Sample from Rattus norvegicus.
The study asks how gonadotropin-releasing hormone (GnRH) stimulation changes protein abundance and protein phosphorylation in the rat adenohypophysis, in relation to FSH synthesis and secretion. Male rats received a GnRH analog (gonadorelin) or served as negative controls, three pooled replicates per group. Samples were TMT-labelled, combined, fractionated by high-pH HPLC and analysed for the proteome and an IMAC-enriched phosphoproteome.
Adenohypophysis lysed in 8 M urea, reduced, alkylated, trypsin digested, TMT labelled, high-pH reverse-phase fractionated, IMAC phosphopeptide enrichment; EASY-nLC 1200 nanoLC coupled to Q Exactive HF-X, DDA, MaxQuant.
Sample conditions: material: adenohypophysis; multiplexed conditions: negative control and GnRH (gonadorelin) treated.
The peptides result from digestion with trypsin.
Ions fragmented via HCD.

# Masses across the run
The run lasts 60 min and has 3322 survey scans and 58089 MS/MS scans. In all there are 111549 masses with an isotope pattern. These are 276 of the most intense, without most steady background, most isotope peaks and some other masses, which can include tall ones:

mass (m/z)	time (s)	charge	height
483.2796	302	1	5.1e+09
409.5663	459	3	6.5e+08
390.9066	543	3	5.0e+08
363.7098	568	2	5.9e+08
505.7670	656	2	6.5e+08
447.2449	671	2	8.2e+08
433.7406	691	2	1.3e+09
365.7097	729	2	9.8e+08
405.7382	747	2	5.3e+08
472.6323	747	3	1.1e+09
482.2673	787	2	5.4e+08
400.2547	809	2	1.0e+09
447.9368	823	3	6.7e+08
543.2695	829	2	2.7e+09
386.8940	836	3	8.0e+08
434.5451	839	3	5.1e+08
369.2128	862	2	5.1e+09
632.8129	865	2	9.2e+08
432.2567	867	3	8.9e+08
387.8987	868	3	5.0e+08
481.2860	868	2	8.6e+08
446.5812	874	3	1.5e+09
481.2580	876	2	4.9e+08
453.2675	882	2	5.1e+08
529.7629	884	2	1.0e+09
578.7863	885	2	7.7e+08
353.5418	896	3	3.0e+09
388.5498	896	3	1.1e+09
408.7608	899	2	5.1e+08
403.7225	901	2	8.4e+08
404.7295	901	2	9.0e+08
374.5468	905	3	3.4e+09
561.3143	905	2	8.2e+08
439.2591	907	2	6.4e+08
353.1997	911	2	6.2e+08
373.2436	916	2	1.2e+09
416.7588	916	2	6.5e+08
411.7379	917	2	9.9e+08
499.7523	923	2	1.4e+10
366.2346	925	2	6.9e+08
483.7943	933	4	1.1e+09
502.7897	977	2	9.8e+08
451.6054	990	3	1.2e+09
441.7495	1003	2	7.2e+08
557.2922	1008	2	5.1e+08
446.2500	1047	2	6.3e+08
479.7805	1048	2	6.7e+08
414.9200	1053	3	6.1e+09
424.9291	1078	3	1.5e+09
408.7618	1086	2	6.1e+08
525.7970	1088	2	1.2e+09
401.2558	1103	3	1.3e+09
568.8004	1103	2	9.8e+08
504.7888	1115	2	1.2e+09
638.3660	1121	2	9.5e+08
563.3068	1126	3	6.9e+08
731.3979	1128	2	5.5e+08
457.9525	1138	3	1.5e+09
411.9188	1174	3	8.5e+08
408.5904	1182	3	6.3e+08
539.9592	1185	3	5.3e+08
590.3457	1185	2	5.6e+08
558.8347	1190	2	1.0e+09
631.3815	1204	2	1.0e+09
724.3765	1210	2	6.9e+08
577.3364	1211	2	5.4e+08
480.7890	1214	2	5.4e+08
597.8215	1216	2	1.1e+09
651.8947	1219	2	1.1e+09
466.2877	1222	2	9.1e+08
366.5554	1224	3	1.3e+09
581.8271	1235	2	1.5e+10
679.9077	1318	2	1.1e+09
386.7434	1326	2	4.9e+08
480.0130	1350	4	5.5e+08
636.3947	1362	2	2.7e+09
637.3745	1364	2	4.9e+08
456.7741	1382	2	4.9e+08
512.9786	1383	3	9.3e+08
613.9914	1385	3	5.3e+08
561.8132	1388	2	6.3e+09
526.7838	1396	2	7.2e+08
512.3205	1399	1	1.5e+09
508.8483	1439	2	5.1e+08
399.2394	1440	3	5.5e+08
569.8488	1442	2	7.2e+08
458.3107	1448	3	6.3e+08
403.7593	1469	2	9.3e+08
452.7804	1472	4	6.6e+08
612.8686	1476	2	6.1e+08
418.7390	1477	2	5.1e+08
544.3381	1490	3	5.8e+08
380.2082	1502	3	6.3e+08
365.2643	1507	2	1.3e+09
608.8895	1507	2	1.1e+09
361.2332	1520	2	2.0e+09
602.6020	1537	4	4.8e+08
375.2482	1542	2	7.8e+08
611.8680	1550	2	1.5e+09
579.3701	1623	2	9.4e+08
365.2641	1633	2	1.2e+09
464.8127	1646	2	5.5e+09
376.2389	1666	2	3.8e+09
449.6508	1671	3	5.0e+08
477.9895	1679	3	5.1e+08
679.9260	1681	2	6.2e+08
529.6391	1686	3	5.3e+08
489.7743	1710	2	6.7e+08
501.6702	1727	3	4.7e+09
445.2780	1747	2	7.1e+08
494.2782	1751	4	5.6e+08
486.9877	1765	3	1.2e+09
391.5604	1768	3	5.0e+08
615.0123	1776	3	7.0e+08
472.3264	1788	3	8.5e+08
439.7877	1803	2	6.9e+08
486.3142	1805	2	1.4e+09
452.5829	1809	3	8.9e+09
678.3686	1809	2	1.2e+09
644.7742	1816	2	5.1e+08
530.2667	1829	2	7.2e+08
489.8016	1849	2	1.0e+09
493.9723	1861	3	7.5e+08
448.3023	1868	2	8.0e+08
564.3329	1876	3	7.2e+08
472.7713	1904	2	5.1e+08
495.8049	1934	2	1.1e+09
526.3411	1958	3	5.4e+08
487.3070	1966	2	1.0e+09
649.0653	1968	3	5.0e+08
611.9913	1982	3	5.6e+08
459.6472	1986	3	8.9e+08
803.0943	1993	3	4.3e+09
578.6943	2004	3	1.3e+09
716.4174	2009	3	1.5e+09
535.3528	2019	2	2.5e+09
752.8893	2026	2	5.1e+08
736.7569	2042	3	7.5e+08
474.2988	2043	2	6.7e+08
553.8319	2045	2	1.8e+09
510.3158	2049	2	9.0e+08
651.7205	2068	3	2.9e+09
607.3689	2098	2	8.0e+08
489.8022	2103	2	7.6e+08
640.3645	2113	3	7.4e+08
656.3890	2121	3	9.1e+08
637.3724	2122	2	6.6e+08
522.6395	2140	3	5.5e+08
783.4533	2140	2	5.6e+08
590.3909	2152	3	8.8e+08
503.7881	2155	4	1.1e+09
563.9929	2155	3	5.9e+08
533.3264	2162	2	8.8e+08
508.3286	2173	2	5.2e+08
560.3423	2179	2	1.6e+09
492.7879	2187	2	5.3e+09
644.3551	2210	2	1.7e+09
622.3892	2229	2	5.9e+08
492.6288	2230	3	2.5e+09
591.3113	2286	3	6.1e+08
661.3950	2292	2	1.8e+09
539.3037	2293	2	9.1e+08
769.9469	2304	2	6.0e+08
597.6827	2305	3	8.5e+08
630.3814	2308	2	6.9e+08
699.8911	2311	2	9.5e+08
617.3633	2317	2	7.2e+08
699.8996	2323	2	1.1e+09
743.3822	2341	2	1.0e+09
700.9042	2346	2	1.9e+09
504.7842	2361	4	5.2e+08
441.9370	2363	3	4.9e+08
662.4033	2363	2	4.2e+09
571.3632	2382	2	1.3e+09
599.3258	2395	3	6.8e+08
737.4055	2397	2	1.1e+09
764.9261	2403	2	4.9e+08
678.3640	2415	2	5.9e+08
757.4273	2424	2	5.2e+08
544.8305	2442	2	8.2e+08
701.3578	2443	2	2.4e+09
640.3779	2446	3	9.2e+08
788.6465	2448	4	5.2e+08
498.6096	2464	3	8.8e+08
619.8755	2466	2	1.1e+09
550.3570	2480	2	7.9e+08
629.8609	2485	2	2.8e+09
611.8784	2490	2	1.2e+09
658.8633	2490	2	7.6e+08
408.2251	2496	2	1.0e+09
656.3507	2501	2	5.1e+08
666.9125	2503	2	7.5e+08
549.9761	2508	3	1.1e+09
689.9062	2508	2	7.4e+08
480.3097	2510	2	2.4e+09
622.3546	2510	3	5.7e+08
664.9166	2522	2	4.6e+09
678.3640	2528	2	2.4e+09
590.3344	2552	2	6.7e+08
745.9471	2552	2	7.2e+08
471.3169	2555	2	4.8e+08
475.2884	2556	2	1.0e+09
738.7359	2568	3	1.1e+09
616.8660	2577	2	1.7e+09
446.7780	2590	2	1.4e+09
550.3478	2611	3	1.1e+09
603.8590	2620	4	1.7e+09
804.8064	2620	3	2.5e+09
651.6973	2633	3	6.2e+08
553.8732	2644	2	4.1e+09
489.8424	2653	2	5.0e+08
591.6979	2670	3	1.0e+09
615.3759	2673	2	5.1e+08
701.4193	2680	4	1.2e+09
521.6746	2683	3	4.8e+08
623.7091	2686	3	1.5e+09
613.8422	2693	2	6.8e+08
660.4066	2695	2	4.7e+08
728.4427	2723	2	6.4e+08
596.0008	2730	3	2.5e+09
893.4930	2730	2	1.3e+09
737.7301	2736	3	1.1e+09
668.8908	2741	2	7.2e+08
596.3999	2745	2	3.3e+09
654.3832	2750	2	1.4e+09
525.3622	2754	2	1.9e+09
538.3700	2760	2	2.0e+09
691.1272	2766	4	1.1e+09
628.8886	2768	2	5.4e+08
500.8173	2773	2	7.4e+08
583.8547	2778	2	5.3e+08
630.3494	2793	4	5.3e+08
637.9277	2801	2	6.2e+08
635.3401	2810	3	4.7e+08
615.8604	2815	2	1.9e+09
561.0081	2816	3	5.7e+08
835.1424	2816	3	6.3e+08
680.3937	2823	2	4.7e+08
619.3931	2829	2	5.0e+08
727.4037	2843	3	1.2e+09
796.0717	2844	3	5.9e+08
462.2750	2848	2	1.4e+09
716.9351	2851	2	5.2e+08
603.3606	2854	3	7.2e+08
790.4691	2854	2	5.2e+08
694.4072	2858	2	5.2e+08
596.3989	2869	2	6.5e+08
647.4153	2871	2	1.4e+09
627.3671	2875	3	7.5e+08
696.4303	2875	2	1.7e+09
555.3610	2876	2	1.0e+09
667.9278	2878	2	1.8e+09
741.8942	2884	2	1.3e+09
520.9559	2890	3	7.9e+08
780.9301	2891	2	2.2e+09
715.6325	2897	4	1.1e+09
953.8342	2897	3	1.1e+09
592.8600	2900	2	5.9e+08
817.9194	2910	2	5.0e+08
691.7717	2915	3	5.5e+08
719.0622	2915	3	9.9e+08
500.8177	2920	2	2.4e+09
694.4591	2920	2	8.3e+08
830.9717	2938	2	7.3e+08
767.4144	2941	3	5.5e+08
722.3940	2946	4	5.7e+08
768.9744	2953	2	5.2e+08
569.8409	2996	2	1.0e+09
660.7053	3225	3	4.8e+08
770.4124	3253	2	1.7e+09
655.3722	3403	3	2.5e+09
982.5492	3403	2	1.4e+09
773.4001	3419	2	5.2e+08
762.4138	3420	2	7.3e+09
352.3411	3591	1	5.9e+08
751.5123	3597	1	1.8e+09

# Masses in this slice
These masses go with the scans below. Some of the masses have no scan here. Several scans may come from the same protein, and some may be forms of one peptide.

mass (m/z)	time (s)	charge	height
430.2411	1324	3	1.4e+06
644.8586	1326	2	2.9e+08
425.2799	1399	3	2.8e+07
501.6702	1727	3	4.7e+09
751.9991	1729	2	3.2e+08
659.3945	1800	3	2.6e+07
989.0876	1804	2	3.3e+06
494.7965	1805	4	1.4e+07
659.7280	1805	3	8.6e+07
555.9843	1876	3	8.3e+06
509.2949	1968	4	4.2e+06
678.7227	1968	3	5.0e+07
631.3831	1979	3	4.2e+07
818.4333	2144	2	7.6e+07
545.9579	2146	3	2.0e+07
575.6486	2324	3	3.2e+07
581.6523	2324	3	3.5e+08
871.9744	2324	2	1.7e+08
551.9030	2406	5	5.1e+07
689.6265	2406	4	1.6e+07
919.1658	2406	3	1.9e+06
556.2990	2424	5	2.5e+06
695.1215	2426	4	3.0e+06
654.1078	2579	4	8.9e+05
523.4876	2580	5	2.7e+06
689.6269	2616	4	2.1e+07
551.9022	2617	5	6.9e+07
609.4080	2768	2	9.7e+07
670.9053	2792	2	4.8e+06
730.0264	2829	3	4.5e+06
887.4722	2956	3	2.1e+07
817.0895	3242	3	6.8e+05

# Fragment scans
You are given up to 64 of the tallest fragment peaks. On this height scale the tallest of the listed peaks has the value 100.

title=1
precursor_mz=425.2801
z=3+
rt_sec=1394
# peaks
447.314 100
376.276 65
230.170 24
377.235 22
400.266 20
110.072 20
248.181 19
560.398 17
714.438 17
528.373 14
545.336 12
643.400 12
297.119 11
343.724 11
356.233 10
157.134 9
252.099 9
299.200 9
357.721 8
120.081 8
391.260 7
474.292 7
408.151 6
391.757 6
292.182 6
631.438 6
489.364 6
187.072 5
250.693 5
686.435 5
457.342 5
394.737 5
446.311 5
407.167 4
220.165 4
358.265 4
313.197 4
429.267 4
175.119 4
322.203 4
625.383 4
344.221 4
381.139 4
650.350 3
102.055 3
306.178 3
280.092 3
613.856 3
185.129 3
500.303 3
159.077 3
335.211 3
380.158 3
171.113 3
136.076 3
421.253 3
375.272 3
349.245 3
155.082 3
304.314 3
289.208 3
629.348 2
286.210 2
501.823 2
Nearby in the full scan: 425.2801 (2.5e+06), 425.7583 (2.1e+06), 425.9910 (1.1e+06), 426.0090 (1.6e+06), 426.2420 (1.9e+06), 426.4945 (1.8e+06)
Assignment: K(+229.16)VADALAK(+229.16), probability 70% or (+229.16)-KVADALAK(+229.16), probability 20%
Too few site-determining ions to place the modification firmly.
Source protein: Hemoglobin subunit alpha-1/2 (Hba1, P01946) (or a close relative)
Marked peaks (first sequence): y2 (447.314), y1 (376.276), whole tag (230.170), y3 (560.398), b5 (714.438), b3 (528.373), b4 (643.400), int AL-CO (157.134), b5++ (357.721), y4 (631.438), int AD (187.072), b2-H2O++ (220.165), y1-H2O (358.265), b4-H2O++ (313.197), b4++ (322.203), b4-H2O (625.383), int AL (185.129), int AD-CO (159.077), int VA (171.113)

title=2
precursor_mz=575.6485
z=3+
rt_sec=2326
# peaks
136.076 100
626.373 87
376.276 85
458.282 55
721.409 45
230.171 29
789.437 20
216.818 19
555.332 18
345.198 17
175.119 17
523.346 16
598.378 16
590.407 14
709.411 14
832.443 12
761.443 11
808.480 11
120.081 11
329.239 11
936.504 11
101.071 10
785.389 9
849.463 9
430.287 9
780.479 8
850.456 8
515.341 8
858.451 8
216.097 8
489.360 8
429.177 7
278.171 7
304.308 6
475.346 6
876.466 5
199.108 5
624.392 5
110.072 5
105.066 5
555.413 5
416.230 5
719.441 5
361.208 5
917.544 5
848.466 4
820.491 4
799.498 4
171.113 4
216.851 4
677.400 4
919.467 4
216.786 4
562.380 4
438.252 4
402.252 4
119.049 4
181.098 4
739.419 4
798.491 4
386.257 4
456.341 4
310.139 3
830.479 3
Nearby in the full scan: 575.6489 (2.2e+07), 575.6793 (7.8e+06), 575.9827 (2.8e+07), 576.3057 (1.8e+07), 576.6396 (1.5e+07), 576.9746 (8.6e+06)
Assignment: (+229.16)-DIPAYSQD(-18.01)TFK(+229.16), probability 80%
Source protein: Dolichyl-diphosphooligosaccharide--protein glycosyltransferase subunit 1 (Rpn1, P07153), if the peptide is right
Marked peaks: imm Y (136.076), b4 (626.373), y1 (376.276), b2 (458.282), y4 (721.409), whole tag (230.171), b5 (789.437), b3 (555.332), b1 (345.198), y2 (523.346), a4 (598.378), y5-NH3 (832.443), a5 (761.443), imm F (120.081), y6 (936.504), imm Q (101.071), y5 (849.463), a2 (430.287), b6-H2O (858.451), int SQ (216.097), b6 (876.466), y3 (624.392), y5-H2O++ (416.230), y4++ (361.208), y6-NH3 (919.467)

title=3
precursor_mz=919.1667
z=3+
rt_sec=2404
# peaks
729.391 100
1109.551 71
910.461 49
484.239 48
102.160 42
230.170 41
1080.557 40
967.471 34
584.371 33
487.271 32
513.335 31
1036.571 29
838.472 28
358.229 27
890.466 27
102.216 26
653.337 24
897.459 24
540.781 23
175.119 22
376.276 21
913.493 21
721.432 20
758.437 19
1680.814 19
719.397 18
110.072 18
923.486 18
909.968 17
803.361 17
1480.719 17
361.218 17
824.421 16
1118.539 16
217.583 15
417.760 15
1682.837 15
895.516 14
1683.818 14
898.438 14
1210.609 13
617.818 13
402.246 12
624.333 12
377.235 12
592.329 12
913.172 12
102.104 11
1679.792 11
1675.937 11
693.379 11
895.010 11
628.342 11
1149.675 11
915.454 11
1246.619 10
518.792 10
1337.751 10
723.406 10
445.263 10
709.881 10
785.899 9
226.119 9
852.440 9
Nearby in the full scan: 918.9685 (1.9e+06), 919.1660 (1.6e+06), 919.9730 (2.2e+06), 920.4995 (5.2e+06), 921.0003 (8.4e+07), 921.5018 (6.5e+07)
Assignment: (+229.16)-AADHVEDLPGALSTLSDLHAHK(+229.16), probability 99%
Source protein: Hemoglobin subunit alpha-1/2 (Hba1, P01946) (or a close relative)
Marked peaks: b7++ (484.239), whole tag (230.170), b8 (1080.557), b7 (967.471), y3 (584.371), b3 (487.271), y2 (513.335), y7 (1036.571), y14++ (838.472), b11++ (653.337), b8++ (540.781), y1 (376.276), precursor-NH3+++ (913.493), y4 (721.432), imm H (110.072), y4++ (361.218), y5++ (417.760), y15++ iso1 (895.516), b10++ (617.818), b4 (624.333), precursor-H2O+++ (913.172), y14 (1675.937), y15++ (895.010), y8 (1149.675), y7++ (518.792), y10 (1337.751), b5 (723.406), b12++ (709.881), int PGA (226.119), b6 (852.440)

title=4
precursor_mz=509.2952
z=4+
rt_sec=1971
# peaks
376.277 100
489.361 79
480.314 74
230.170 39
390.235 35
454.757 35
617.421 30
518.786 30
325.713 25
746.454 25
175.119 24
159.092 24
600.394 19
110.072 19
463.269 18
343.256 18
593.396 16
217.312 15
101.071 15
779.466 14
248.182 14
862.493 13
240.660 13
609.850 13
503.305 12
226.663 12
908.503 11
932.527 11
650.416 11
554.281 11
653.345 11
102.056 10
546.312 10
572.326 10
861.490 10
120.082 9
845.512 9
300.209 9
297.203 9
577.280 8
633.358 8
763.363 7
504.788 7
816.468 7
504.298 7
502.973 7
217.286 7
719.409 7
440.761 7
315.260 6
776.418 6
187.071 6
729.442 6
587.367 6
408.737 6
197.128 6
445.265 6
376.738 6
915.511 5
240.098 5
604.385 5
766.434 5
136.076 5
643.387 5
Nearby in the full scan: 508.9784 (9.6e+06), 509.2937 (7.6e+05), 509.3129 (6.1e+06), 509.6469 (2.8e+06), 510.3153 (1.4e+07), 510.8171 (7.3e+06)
Assignment: (+229.16)-QSTWEK(+229.16)PDDLK(+229.16), probability 99%
Source protein: Pre-mRNA processing factor 40 homolog A (Prpf40a, A0ABK0LZG3)
Marked peaks: y1 (376.277), y2 (489.361), whole tag (230.170), imm W (159.092), imm Q (101.071), b6++ (609.850), imm E (102.056), b3 (546.312), precursor-H2O++++ (504.788), y5 (816.468), y4 (719.409), y6++ (587.367), y5++ (408.737), b2 (445.265), y3 (604.385)
Looks chimeric with: (+229.16)-IHLGEEQLK(+229.16) (3+, m/z 508.98): b2 (480.314), b3 (593.396), y3 (617.421), b4 (650.416), b5 (779.466), b6 (908.503), y6 (932.527)

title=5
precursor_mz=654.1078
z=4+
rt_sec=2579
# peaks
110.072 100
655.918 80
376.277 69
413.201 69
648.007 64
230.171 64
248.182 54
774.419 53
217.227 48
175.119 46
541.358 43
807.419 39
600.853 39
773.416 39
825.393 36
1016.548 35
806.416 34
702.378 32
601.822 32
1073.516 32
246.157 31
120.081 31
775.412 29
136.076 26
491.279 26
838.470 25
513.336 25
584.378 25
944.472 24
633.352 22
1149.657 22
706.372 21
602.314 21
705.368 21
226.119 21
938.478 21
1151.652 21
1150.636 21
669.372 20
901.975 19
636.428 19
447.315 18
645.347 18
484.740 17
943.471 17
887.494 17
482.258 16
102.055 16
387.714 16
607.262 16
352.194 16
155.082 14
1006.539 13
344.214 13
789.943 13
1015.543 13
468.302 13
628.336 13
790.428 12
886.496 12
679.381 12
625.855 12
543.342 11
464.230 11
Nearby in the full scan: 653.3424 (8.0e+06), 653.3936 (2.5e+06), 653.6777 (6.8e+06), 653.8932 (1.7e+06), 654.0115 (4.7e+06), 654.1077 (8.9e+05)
Against scan 3, the neutral mass is about 142.08 Da lighter. Shared peaks include scan 3's y1, y2, y3, y8 and y14++. Moved by the same mass, divided by the ion's charge: scan 3's b4 to 482.258 (b2 here), b7 to 825.393 (b5 here), b7++ to 413.201 (b5++ here), b8 to 938.478 (b6 here).
Assignment: (+229.16)-DHVEDLPGALSTLSDLHAHK(+229.16), probability 99%
Source protein: Hemoglobin subunit alpha-1/2 (Hba1, P01946) (or a close relative)
Marked peaks: imm H (110.072), y1 (376.277), b5++ (413.201), whole tag (230.171), b5 (825.393), y14++ (838.470), y2 (513.336), y3 (584.378), y8 (1149.657), int PGA (226.119), b6 (938.478), y10++ (669.372), b2 (482.258), imm E (102.055), y13++ (789.943), y15-NH3++ (886.496), y9++ (625.855)

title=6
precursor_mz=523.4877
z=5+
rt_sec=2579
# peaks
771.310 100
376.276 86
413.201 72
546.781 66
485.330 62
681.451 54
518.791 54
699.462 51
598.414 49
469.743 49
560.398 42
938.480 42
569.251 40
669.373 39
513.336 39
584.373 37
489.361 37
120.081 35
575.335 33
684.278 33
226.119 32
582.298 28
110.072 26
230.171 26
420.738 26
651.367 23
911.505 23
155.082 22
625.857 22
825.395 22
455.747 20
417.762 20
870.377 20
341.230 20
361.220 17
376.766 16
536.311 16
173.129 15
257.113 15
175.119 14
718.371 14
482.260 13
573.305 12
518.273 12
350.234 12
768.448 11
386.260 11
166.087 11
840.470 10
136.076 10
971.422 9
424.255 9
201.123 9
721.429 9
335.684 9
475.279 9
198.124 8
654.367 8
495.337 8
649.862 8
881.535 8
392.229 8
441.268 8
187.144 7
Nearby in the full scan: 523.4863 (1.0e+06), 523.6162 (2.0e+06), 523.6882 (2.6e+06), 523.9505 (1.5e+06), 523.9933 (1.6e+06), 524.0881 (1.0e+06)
Same neutral mass as scan 5, in a different charge state and at about the same time. The peaks in common include that scan's b5, b5++, b6, y1, y2, y3, y9++ and y10++.
Assignment: (+229.16)-DHVEDLPGALSTLSDLHAHK(+229.16), probability 99%
Source protein: Hemoglobin subunit alpha-1/2 (Hba1, P01946) (or a close relative)
Marked peaks: y1 (376.276), b5++ (413.201), b8++ (546.781), y7++ (518.791), b6++ (469.743), b6 (938.480), y10++ (669.373), y2 (513.336), y3 (584.373), y8++ (575.335), int PGA (226.119), b9++ (582.298), imm H (110.072), whole tag (230.171), int PG (155.082), y9++ (625.857), b5 (825.395), y5++ (417.762), y4++ (361.220), int LS-CO (173.129), b2 (482.260), b7++ (518.273), int LS (201.123), y4 (721.429), y6++ (475.279)

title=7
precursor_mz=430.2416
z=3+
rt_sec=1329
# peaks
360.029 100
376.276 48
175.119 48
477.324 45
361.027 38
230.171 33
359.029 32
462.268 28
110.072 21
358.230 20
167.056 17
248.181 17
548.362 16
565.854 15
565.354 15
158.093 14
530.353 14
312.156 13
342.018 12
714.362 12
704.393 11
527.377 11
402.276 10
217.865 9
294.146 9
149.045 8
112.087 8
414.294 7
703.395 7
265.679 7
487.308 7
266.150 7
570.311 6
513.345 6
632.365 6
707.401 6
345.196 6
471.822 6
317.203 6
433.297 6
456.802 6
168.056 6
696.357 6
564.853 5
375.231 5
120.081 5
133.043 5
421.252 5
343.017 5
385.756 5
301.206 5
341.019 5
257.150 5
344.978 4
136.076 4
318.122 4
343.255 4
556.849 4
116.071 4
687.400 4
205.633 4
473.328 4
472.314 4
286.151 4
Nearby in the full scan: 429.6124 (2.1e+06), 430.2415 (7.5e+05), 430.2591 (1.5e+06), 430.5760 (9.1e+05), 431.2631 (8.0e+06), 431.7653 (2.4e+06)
Assignment: (+229.16)-QPDSGISSIR, probability 99%
Source protein: Dolichyl-diphosphooligosaccharide--protein glycosyltransferase subunit 1 (Rpn1, P07153)
Marked peaks: y1 (175.119), whole tag (230.171), y4 (462.268), b1 (358.230), y1-NH3 (158.093), b5 (714.362), imm R-NH3 (112.087), b3 (570.311), y6 (632.365), b5-H2O (696.357), y3 (375.231)

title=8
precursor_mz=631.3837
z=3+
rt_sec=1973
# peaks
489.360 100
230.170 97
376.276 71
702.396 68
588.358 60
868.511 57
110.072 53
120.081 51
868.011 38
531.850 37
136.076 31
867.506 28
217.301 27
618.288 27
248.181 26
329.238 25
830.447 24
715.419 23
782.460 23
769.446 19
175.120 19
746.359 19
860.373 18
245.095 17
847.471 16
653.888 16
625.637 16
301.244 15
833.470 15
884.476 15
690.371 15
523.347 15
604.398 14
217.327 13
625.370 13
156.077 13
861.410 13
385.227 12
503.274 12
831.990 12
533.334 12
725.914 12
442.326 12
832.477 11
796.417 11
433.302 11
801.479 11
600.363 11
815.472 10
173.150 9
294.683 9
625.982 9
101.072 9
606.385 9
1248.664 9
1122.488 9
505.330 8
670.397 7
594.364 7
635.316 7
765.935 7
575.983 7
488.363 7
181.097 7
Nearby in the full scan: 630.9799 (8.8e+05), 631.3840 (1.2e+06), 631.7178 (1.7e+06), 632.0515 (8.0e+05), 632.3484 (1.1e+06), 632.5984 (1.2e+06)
Assignment: (+229.16)-VLSADDK(+229.16)TN(+0.98)IK(+229.16), probability 99%
Source protein: Hemoglobin subunit alpha-1/2 (Hba1, P01946) (or a close relative)
Marked peaks: y2 (489.360), whole tag (230.170), y1 (376.276), b9++ (702.396), y5++ (531.850), b1 (329.238), b6 (830.447), b5 (715.419), y10++ (782.460), a1 (301.244), y9++ (725.914), b2 (442.326), b7++ (594.364)

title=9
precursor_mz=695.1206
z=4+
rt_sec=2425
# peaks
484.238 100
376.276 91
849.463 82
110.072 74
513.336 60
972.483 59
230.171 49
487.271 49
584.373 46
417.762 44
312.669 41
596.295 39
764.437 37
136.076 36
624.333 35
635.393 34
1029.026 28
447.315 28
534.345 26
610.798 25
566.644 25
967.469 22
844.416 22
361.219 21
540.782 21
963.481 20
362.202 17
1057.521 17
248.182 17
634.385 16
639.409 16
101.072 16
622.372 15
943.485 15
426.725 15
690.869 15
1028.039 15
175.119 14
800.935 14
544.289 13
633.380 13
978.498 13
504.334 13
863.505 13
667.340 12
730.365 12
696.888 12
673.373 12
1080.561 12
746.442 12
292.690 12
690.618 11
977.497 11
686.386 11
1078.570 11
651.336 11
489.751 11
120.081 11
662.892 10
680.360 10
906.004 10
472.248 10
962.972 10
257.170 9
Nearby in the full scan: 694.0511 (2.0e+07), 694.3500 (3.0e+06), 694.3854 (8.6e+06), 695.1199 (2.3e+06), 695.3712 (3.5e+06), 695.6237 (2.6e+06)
Against scan 3, the neutral mass is about 21.98 Da heavier. The peaks in common include that scan's b7++, b8, b8++, y1, y2, y3, y4++ and y5++. Shifted by that mass, divided by the ion's charge: scan 3's y14++ to 849.463, y15++ to 906.004.
Assignment: (+229.16)-AADHVEDLPGALSTLSDLHAHK(+229.16), carrying a sodium ion in place of a proton (+21.982 Da) at an undetermined site, probability 90%
Source protein: Hemoglobin subunit alpha-1/2 (Hba1, P01946) (or a close relative)
Marked peaks: b7++ (484.238), y1 (376.276), y14++ (849.463), imm H (110.072), y2 (513.336), b17++ (972.483), whole tag (230.171), b3 (487.271), y3 (584.373), y5++ (417.762), b4++ (312.669), b4 (624.333), b18++ (1029.026), y14+++ (566.644), b7 (967.469), y4++ (361.219), b8++ (540.782), b17-H2O++ (963.481), b5++ (362.202), b6++ (426.725), precursor-NH3++++ (690.869), y17++ (1028.039), y13++ (800.935), b8 (1080.561), y3++ (292.690), precursor-H2O++++ (690.618), y10++ (680.360), y15++ (906.004), y2++ (257.170)

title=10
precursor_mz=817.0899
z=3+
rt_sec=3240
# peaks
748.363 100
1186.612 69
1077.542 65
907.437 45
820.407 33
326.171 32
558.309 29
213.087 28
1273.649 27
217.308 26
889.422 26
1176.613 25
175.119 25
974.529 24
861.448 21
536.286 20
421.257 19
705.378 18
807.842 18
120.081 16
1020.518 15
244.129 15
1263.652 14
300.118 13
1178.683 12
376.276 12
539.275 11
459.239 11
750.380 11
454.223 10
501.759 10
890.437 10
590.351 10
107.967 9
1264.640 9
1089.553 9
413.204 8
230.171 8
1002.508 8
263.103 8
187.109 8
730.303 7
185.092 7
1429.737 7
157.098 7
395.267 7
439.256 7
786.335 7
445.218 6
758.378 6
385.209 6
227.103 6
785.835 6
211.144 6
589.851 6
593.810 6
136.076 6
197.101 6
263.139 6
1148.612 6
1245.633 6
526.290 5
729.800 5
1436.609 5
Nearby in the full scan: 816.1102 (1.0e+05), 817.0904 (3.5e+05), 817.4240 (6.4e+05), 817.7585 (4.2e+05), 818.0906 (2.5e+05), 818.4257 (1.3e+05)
Assignment: (+229.16)-NDVFDSLGVSPDLLPDDFVR, probability 99%
Source protein: SUMO-activating enzyme subunit 1 (Sae1, Q6AXQ0)
Marked peaks: y6 (748.363), y10 (1186.612), b8 (1077.542), b6 (907.437), b5 (820.407), int PDL (326.171), b3 (558.309), int PD (213.087), y11 (1273.649), b6-H2O (889.422), b9 (1176.613), y1 (175.119), y8 (974.529), y7 (861.448), y4 (536.286), y3 (421.257), b4 (705.378), imm F (120.081), b7 (1020.518), int GVS (244.129), b10 (1263.652), int SPD (300.118), b2 (459.239), y9 (1089.553), int SPDL (413.204), whole tag (230.171), b7-H2O (1002.508), int FD (263.103), int VS (187.109), int SP (185.092), y13 (1429.737), int GV (157.098), int PDLL (439.256), int LP (211.144), y10++ (593.810), a9 (1148.612), b10-H2O (1245.633)

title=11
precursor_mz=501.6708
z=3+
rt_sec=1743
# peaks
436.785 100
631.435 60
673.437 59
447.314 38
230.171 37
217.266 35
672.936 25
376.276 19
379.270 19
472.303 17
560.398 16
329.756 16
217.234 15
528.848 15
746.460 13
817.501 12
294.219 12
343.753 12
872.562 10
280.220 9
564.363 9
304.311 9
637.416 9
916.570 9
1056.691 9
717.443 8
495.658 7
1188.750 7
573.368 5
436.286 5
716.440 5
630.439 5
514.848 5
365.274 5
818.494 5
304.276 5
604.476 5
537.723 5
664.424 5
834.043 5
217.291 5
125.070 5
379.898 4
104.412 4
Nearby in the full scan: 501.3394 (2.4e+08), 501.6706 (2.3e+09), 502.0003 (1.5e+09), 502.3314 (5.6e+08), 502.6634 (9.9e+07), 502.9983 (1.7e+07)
Assignment: (+229.16)-K(+229.16)VADALAK(+229.16), probability 99%
Source protein: Hemoglobin subunit alpha-1/2 (Hba1, P01946) (or a close relative)
Marked peaks: b4++ (436.785), y4 (631.435), y2 (447.314), whole tag (230.171), y1 (376.276), b3++ (379.270), b5++ (472.303), y3 (560.398), b6++ (528.848), y5 (746.460), y6 (817.501), b1++ (294.219), b2++ (343.753), b4 (872.562), b7++ (564.363), y7 (916.570), b6 (1056.691)

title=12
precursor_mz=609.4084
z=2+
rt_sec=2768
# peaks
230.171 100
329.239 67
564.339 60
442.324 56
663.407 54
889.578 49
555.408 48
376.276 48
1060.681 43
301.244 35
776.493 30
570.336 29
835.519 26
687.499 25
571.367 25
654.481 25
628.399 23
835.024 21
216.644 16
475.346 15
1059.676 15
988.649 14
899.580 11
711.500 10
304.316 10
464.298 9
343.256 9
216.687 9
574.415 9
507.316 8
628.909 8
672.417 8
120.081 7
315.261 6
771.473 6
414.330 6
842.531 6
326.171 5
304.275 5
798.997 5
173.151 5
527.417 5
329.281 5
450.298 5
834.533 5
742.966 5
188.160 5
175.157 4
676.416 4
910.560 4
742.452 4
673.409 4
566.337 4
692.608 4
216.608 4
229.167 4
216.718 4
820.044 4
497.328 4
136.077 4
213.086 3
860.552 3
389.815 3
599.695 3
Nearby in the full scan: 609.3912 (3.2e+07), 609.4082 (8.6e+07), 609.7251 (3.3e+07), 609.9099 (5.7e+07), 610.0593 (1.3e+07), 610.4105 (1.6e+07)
Assignment: (+229.16)-VLIVGMK(+229.16), probability 99%
Source protein: SUMO-activating enzyme subunit 1 (Sae1, Q6AXQ0)
Marked peaks: whole tag (230.171), b1 (329.239), y3 (564.339), b2 (442.324), y4 (663.407), y6 (889.578), b3 (555.408), y1 (376.276), a1 (301.244), y5 (776.493), b4 (654.481), b5 (711.500), y2 (507.316), a2 (414.330), b6 (842.531), a3 (527.417)
Looks chimeric with: (+229.16)-LLDTVRPDIVVK(+229.16) (3+, m/z 609.39): y2 (475.346), b3 (571.367), y3 (574.415), b4 (672.417), y4 (687.499), y6 (899.580)

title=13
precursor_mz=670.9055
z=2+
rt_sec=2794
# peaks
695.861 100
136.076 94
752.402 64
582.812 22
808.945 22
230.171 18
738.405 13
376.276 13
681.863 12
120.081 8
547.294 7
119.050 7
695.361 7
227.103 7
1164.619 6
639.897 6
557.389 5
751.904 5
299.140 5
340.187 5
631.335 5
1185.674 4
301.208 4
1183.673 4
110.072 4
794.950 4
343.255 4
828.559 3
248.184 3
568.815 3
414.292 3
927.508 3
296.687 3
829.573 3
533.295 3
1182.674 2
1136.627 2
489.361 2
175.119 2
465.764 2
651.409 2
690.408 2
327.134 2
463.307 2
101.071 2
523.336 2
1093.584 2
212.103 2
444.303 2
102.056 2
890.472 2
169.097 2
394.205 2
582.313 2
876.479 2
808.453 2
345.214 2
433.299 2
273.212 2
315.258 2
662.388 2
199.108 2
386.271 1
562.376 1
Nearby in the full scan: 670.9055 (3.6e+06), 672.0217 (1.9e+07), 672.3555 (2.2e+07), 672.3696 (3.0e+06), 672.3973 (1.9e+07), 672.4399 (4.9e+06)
Assignment: (+229.16)-AIFEGFAK(+229.16), probability 90%
Source protein: Centrosomal protein of 104 kDa (Cep104, D3Z8X7)
Marked peaks: whole tag (230.171), y1 (376.276), imm F (120.081), b1 (301.208), b2 (414.292), y6 (927.508), y4 (651.409), b4 (690.408), imm E (102.056), b6-H2O (876.479), a1 (273.212), precursor-NH3++ (662.388)

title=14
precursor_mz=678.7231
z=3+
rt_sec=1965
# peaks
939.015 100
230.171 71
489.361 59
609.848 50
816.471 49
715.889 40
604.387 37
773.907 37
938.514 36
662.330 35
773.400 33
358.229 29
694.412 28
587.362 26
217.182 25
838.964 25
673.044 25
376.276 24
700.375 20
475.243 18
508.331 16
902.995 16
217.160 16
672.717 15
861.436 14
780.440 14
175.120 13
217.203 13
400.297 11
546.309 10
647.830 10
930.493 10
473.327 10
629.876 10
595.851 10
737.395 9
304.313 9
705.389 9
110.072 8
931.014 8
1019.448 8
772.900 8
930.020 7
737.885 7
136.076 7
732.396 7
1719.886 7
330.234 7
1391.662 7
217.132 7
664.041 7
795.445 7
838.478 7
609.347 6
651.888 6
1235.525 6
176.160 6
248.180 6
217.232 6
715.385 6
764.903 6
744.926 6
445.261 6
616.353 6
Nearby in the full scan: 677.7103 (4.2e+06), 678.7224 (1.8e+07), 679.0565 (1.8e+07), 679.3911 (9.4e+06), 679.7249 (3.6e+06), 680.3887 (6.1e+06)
The same neutral mass as scan 4, at another charge and at about the same time. The peaks in common include that scan's b2, b3, b6++, y1, y2, y3, y5 and y6++.
Assignment: (+229.16)-QSTWEK(+229.16)PDDLK(+229.16), probability 99%
Source protein: Pre-mRNA processing factor 40 homolog A (Prpf40a, A0ABK0LZG3)
Marked peaks: whole tag (230.171), y2 (489.361), b6++ (609.848), y5 (816.471), b8++ (715.889), y3 (604.387), b9++ iso1 (773.907), b9++ (773.400), b1 (358.229), y6++ (587.362), y10++ (838.964), precursor-NH3+++ (673.044), y1 (376.276), precursor-H2O+++ (672.717), b5 (861.436), b3 (546.309), b4 (732.396), a1 (330.234), y9++ (795.445), y7++ (651.888), y8++ (744.926), b2 (445.261)

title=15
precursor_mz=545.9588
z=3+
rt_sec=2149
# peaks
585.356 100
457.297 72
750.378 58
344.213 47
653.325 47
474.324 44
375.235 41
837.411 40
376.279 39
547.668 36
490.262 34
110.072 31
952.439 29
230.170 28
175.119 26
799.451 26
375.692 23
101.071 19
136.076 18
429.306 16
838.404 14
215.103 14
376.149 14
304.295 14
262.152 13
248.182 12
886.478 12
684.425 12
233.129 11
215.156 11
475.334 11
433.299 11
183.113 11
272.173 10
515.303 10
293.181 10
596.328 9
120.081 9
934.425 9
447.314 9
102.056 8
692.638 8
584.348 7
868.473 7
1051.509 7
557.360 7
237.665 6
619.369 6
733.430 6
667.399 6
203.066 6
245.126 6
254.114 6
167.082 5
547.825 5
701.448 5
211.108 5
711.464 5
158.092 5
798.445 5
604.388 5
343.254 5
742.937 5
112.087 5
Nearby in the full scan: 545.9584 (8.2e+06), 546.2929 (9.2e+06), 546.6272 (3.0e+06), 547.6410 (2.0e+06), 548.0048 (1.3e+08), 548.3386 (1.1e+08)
Assignment: (+229.16)-NIQVDSPYDISR, probability 99%
Source protein: Dolichyl-diphosphooligosaccharide--protein glycosyltransferase subunit 1 (Rpn1, P07153)
Marked peaks: b3 (585.356), b2 (457.297), y6 (750.378), b1 (344.213), y5 (653.325), y3 (375.235), y7 (837.411), y4 (490.262), y8 (952.439), whole tag (230.170), y1 (175.119), b5 (799.451), y6++ (375.692), imm Q (101.071), imm Y (136.076), a2 (429.306), int VD (215.103), int PYD (376.149), y2 (262.152), b6 (886.478), b4 (684.425), y8-H2O (934.425), b6-H2O (868.473), y9 (1051.509), a3 (557.360), b4-NH3 (667.399), int DS (203.066), y2-NH3 (245.126), y1-NH3 (158.092), imm R-NH3 (112.087)

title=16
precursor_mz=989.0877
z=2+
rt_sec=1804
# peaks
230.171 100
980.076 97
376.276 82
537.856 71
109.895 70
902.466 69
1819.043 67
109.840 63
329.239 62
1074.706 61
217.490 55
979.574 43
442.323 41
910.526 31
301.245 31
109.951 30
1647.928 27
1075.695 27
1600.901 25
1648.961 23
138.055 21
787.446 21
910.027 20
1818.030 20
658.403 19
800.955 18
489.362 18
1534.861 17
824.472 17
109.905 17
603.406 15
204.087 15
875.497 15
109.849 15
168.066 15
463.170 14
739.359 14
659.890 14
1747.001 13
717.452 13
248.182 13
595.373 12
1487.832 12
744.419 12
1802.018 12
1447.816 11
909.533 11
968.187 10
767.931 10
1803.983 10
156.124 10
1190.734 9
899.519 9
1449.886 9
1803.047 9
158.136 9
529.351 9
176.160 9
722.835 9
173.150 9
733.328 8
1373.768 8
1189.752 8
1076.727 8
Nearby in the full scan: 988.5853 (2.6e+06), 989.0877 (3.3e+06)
Assignment: (+229.16)-VLSEEDK(+229.16)NNIK(+229.16) at M+1, probability 99%
Source protein: a variant or close relative of Hemoglobin subunit alpha-1/2 (Hba1, P01946)
Marked peaks: whole tag (230.171), precursor-NH3++ (980.076), y1 (376.276), y5++ (537.856), b6 (902.466), b1 (329.239), y5 (1074.706), precursor-H2O++ (979.574), b2 (442.323), a1 (301.245), y10 (1647.928), b10 (1600.901), b5 (787.446), b4 (658.403), b10++ (800.955), y2 (489.362), y9 (1534.861), y10++ (824.472), y3 (603.406), y7++ (659.890), y4 (717.452), y6++ (595.373), b9 (1487.832), b9++ (744.419), y8 (1447.816), y9++ (767.931), b3 (529.351), b8 (1373.768), y6 (1189.752)

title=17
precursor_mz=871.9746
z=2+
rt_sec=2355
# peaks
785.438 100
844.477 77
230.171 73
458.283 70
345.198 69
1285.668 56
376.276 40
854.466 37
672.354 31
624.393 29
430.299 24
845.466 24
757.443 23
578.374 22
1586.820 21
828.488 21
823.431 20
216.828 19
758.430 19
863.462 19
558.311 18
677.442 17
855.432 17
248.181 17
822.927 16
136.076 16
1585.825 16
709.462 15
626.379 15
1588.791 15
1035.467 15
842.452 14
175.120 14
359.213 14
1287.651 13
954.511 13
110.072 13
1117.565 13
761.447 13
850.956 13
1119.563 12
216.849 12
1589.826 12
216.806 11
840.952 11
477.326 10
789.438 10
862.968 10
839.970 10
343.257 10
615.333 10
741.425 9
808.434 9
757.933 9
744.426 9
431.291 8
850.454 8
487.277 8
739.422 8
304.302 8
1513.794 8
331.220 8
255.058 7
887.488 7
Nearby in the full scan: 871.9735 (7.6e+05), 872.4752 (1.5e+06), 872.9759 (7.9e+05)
Assignment: (+229.16)-DIPAYSQDTFK(+229.16), probability 98%
Source protein: Dolichyl-diphosphooligosaccharide--protein glycosyltransferase subunit 1 (Rpn1, P07153)
Marked peaks: whole tag (230.171), b2 (458.283), b1 (345.198), y9 (1285.668), y1 (376.276), y3 (624.393), precursor-NH3++ (863.462), imm Y (136.076), b4 (626.379), y6 (954.511), y7 (1117.565), a5 (761.447), b8 (1119.563), b5 (789.438), precursor-H2O++ (862.968), y5-NH3 (850.454), y4 (739.422)

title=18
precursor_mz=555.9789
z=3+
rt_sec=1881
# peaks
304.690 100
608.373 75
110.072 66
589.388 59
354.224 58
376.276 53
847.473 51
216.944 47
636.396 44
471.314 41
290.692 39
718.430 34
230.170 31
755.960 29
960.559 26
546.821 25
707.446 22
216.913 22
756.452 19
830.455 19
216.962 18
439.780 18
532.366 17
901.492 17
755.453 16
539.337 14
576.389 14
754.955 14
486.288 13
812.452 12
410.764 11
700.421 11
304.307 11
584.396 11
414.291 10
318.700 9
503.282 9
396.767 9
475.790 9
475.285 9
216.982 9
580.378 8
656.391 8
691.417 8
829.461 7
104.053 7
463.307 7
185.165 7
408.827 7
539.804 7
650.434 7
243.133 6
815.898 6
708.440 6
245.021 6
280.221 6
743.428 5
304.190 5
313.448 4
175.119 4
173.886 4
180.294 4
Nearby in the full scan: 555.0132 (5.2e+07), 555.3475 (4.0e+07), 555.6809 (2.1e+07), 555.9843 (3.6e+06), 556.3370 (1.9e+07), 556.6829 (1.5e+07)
Assignment: (+229.16)-ELEDLEAM(+15.99)IK(+229.16) at M+1, probability 90%
Source protein: a variant or close relative of Pre-mRNA processing factor 40 homolog A (Prpf40a, A0ABK0LZG3)
Marked peaks: y4++ (354.224), y1 (376.276), y3 (636.396), whole tag (230.170), y4 (707.446), y3++ (318.700), y6++ iso1 (475.790), y6++ (475.285), b5 (829.461), imm M (104.053)

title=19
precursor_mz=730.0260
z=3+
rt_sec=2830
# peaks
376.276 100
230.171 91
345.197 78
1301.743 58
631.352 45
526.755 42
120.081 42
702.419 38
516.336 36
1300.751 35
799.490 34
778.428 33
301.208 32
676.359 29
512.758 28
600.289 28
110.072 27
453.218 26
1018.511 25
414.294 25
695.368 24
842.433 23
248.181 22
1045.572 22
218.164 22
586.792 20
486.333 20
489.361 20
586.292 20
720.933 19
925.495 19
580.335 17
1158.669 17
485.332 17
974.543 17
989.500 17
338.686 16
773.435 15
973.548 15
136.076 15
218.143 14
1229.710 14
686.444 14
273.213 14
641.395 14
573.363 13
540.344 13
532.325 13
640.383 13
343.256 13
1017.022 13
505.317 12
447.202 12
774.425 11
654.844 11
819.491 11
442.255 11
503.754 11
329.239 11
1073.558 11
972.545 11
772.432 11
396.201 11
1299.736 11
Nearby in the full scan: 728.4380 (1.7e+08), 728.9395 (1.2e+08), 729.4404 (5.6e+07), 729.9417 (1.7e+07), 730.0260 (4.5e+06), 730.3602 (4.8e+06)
Assignment: (+229.16)-DPPHN(+0.98)NFFFFDGM(+15.99)K(+229.16), probability 95% or (+229.16)-DPPHNN(+0.98)FFFFDGM(+15.99)K(+229.16), probability 5%
Too few site-determining ions to place the modification firmly.
Source protein: SUMO-activating enzyme subunit 1 (Sae1, Q6AXQ0)
Marked peaks (first sequence): y1 (376.276), whole tag (230.171), b1 (345.197), b7++ (526.755), imm F (120.081), y3-CH4SO (516.336), y5-CH4SO (778.428), b4 (676.359), b8++ (600.289), imm H (110.072), b6++ (453.218), y4 (695.368), y5 (842.433), y6-CH4SO (925.495), y3 (580.335), y6 (989.500), b4++ (338.686), int PPHN(+0.98) (447.202), b2 (442.255), b5++ (396.201)

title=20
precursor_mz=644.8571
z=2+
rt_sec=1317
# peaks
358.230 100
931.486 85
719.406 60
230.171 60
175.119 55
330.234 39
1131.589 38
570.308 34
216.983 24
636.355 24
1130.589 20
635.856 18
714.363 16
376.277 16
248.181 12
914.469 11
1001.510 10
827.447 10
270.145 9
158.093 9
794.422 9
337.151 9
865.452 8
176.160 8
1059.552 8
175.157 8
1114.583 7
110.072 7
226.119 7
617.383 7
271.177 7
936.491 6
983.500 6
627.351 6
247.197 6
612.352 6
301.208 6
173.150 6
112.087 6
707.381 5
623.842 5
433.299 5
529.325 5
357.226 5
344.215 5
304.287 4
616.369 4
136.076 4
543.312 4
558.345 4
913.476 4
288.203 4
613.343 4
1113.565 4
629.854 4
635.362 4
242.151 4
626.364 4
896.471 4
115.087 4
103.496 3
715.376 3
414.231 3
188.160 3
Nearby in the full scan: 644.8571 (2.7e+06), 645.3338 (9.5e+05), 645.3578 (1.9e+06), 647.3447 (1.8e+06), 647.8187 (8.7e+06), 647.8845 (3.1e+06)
The same neutral mass as scan 7, at another charge and at about the same time. Recurring here: that scan's b1, b3, b5 and y1.
Assignment: (+229.16)-QPDSGISSIR, probability 99%
Source protein: Dolichyl-diphosphooligosaccharide--protein glycosyltransferase subunit 1 (Rpn1, P07153)
Marked peaks: b1 (358.230), y9 (931.486), y7 (719.406), whole tag (230.171), y1 (175.119), a1 (330.234), b3 (570.308), precursor-H2O++ iso1 (636.355), precursor-H2O++ (635.856), b5 (714.363), b8 (1001.510), b6 (827.447), y1-NH3 (158.093), y2-NH3 (271.177), b8-H2O (983.500), imm R-NH3 (112.087), y3-H2O (357.226), y9-H2O (913.476), y2 (288.203), b7-H2O (896.471)

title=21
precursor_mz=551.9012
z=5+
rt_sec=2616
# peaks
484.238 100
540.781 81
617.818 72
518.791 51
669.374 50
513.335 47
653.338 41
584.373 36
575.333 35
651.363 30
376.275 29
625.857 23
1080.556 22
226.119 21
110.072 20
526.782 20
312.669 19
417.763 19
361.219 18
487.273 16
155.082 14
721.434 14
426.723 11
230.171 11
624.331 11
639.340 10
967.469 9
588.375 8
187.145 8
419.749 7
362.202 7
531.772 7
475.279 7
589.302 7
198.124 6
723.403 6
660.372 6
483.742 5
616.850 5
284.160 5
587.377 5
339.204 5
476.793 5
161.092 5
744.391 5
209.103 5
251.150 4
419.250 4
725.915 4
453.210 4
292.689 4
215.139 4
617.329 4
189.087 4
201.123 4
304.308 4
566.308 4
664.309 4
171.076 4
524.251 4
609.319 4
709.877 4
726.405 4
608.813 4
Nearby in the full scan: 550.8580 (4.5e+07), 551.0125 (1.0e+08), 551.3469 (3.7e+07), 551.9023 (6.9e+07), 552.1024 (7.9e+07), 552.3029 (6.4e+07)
Same neutral mass as scan 3, at another charge, but 4 min later. Recurring here: that scan's b12++, y1, y2, y3, y4, y4++, y5++ and y7++.
Assignment: (+229.16)-AADHVEDLPGALSTLSDLHAHK(+229.16), probability 99%
Source protein: Hemoglobin subunit alpha-1/2 (Hba1, P01946) (or a close relative)
Marked peaks: b7++ (484.238), b8++ (540.781), b10++ (617.818), y7++ (518.791), y10++ (669.374), y2 (513.335), b11++ (653.338), y3 (584.373), y8++ (575.333), y1 (376.275), y9++ (625.857), b8 (1080.556), int PGA (226.119), imm H (110.072), b4++ (312.669), y5++ (417.763), y4++ (361.219), b3 (487.273), int PG (155.082), y4 (721.434), b6++ (426.723), whole tag (230.171), b4 (624.331), b7 (967.469), int TL-CO (187.145), b5++ (362.202), b8-H2O++ (531.772), y6++ (475.279), b9++ (589.302), b5 (723.403), y10-H2O++ (660.372), y9-H2O++ (616.850), int LPGA (339.204), int ST-CO (161.092), b13-H2O++ (744.391), int HA (209.103), int LH (251.150), y11++ (725.915), int SDLH (453.210), y3++ (292.689), int TL (215.139), int ST (189.087), int LS (201.123), int ST-H2O (171.076), b10-H2O++ iso1 (609.319), b12++ (709.877), b10-H2O++ (608.813)

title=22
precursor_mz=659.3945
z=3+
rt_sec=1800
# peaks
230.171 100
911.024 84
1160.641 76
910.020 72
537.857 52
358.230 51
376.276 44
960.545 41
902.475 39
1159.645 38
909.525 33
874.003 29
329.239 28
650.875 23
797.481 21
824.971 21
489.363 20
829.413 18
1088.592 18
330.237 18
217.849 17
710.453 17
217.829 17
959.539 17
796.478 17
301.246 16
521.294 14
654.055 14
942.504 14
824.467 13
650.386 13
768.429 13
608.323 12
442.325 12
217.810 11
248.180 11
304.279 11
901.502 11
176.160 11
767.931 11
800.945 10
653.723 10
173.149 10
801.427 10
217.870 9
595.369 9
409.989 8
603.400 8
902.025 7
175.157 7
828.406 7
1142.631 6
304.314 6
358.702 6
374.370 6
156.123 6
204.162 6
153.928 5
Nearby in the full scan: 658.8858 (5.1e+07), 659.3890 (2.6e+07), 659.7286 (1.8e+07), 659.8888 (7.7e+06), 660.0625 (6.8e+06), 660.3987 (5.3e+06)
Assignment: (+229.16)-VLSEEDK(+229.16)NNIK(+229.16), probability 99%
Source protein: a variant or close relative of Hemoglobin subunit alpha-1/2 (Hba1, P01946)
Marked peaks: whole tag (230.171), y5++ (537.857), y1 (376.276), b6 (902.475), b1 (329.239), y7-H2O++ (650.875), y10++ iso1 (824.971), y2 (489.363), a1 (301.246), precursor-NH3+++ iso1 (654.055), y10++ (824.467), y9++ iso1 (768.429), b2 (442.325), y9++ (767.931), b10++ (800.945), precursor-NH3+++ (653.723), y6++ (595.369), y3 (603.400)
Looks chimeric with: (+229.16)-QYSGYLK(+229.16) (2+, m/z 658.89): b2 (521.294), b3 (608.323), y5 (796.478), b5 (828.406), y6 (959.539)

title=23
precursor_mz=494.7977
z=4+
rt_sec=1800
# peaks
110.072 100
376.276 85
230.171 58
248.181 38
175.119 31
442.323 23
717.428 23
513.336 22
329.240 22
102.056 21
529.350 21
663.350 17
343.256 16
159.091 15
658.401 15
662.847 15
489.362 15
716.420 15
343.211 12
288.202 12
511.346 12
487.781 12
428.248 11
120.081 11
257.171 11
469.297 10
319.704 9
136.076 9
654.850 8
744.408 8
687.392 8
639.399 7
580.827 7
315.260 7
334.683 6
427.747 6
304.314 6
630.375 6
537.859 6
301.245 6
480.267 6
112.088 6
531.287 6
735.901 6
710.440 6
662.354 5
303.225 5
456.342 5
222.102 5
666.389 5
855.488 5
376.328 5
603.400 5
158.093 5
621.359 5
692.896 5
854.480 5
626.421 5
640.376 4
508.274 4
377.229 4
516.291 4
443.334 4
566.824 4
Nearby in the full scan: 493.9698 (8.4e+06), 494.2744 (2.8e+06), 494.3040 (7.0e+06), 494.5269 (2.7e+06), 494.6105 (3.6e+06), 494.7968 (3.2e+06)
The same neutral mass as scan 22, at another charge and at about the same time. The peaks in common include that scan's b1, b2, y1, y2, y3 and y5++.
Assignment: (+229.16)-VLSEEDK(+229.16)NNIK(+229.16), probability 99%
Source protein: a variant or close relative of Hemoglobin subunit alpha-1/2 (Hba1, P01946)
Marked peaks: y1 (376.276), whole tag (230.171), b2 (442.323), b1 (329.240), imm E (102.056), b3 (529.350), b4 (658.401), y2 (489.362), b3-H2O (511.346), b9++ (744.408), b8++ (687.392), b7++ (630.375), y5++ (537.859), a1 (301.245), b9-NH3++ (735.901), y3 (603.400), b7-H2O++ (621.359), b4-H2O (640.376)

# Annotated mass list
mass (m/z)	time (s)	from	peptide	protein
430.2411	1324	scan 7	(+229.16)-QPDSGISSIR	Rpn1
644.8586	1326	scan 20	(+229.16)-QPDSGISSIR	Rpn1
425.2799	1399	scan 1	K(+229.16)VADALAK(+229.16) (site uncertain)	Hba1 (or a close relative)
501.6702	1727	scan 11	(+229.16)-K(+229.16)VADALAK(+229.16)	Hba1 (or a close relative)
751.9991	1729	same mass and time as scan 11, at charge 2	(+229.16)-K(+229.16)VADALAK(+229.16)	Hba1 (or a close relative)
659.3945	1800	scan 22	(+229.16)-VLSEEDK(+229.16)NNIK(+229.16)	a variant or close relative of Hba1
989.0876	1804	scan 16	(+229.16)-VLSEEDK(+229.16)NNIK(+229.16) at M+1	a variant or close relative of Hba1
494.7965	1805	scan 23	(+229.16)-VLSEEDK(+229.16)NNIK(+229.16)	a variant or close relative of Hba1
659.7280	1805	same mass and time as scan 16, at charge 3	(+229.16)-VLSEEDK(+229.16)NNIK(+229.16) at M+1	a variant or close relative of Hba1
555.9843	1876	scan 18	(+229.16)-ELEDLEAM(+15.99)IK(+229.16) at M+1	a variant or close relative of Prpf40a
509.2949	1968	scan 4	(+229.16)-QSTWEK(+229.16)PDDLK(+229.16)	Prpf40a
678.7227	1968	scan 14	(+229.16)-QSTWEK(+229.16)PDDLK(+229.16)	Prpf40a
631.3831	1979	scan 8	(+229.16)-VLSADDK(+229.16)TN(+0.98)IK(+229.16)	Hba1 (or a close relative)
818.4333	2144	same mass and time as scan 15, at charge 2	(+229.16)-NIQVDSPYDISR	Rpn1
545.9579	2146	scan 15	(+229.16)-NIQVDSPYDISR	Rpn1
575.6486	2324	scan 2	(+229.16)-DIPAYSQD(-18.01)TFK(+229.16) (uncertain)	Rpn1, if the peptide is right
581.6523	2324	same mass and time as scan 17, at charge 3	(+229.16)-DIPAYSQDTFK(+229.16)	Rpn1
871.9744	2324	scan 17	(+229.16)-DIPAYSQDTFK(+229.16)	Rpn1
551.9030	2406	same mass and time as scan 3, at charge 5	(+229.16)-AADHVEDLPGALSTLSDLHAHK(+229.16)	Hba1 (or a close relative)
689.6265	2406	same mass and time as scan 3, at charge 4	(+229.16)-AADHVEDLPGALSTLSDLHAHK(+229.16)	Hba1 (or a close relative)
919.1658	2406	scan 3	(+229.16)-AADHVEDLPGALSTLSDLHAHK(+229.16)	Hba1 (or a close relative)
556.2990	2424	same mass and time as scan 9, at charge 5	(+229.16)-AADHVEDLPGALSTLSDLHAHK(+229.16) and a sodium ion in place of a proton (+21.982 Da), position not fixed by the fragments	Hba1 (or a close relative)
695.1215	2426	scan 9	(+229.16)-AADHVEDLPGALSTLSDLHAHK(+229.16) plus a sodium ion in place of a proton (+21.982 Da), site not determined	Hba1 (or a close relative)
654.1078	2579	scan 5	(+229.16)-DHVEDLPGALSTLSDLHAHK(+229.16)	Hba1 (or a close relative)
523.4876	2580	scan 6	(+229.16)-DHVEDLPGALSTLSDLHAHK(+229.16)	Hba1 (or a close relative)
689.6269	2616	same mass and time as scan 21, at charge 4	(+229.16)-AADHVEDLPGALSTLSDLHAHK(+229.16)	Hba1 (or a close relative)
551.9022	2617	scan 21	(+229.16)-AADHVEDLPGALSTLSDLHAHK(+229.16)	Hba1 (or a close relative)
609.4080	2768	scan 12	(+229.16)-VLIVGMK(+229.16)	Sae1
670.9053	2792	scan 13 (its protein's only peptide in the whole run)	(+229.16)-AIFEGFAK(+229.16)	Cep104 (rests on one peptide)
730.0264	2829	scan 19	(+229.16)-DPPHN(+0.98)NFFFFDGM(+15.99)K(+229.16) (site uncertain)	Sae1
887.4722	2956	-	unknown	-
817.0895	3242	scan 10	(+229.16)-NDVFDSLGVSPDLLPDDFVR	Sae1

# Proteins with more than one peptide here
- Scans 1, 3, 5, 6, 8, 9, 11, 16, 21, 22 and 23: 5 peptides of Hemoglobin subunit alpha-1/2 (Hba1, P01946) or of its close relatives.
- Scans 4, 14 and 18: 2 peptides of Pre-mRNA processing factor 40 homolog A (Prpf40a, A0ABK0LZG3) or of its close relatives.
- Scans 7, 15, 17 and 20: 3 peptides of Dolichyl-diphosphooligosaccharide--protein glycosyltransferase subunit 1 (Rpn1, P07153). These scans cover residues 203-213, 267-276 and 378-389 of its 605 residues. Scan 2 may belong here too.
- Scans 10, 12 and 19: 3 peptides of SUMO-activating enzyme subunit 1 (Sae1, Q6AXQ0). These scans cover residues 42-48, 277-296 and 325-338 of its 349 residues.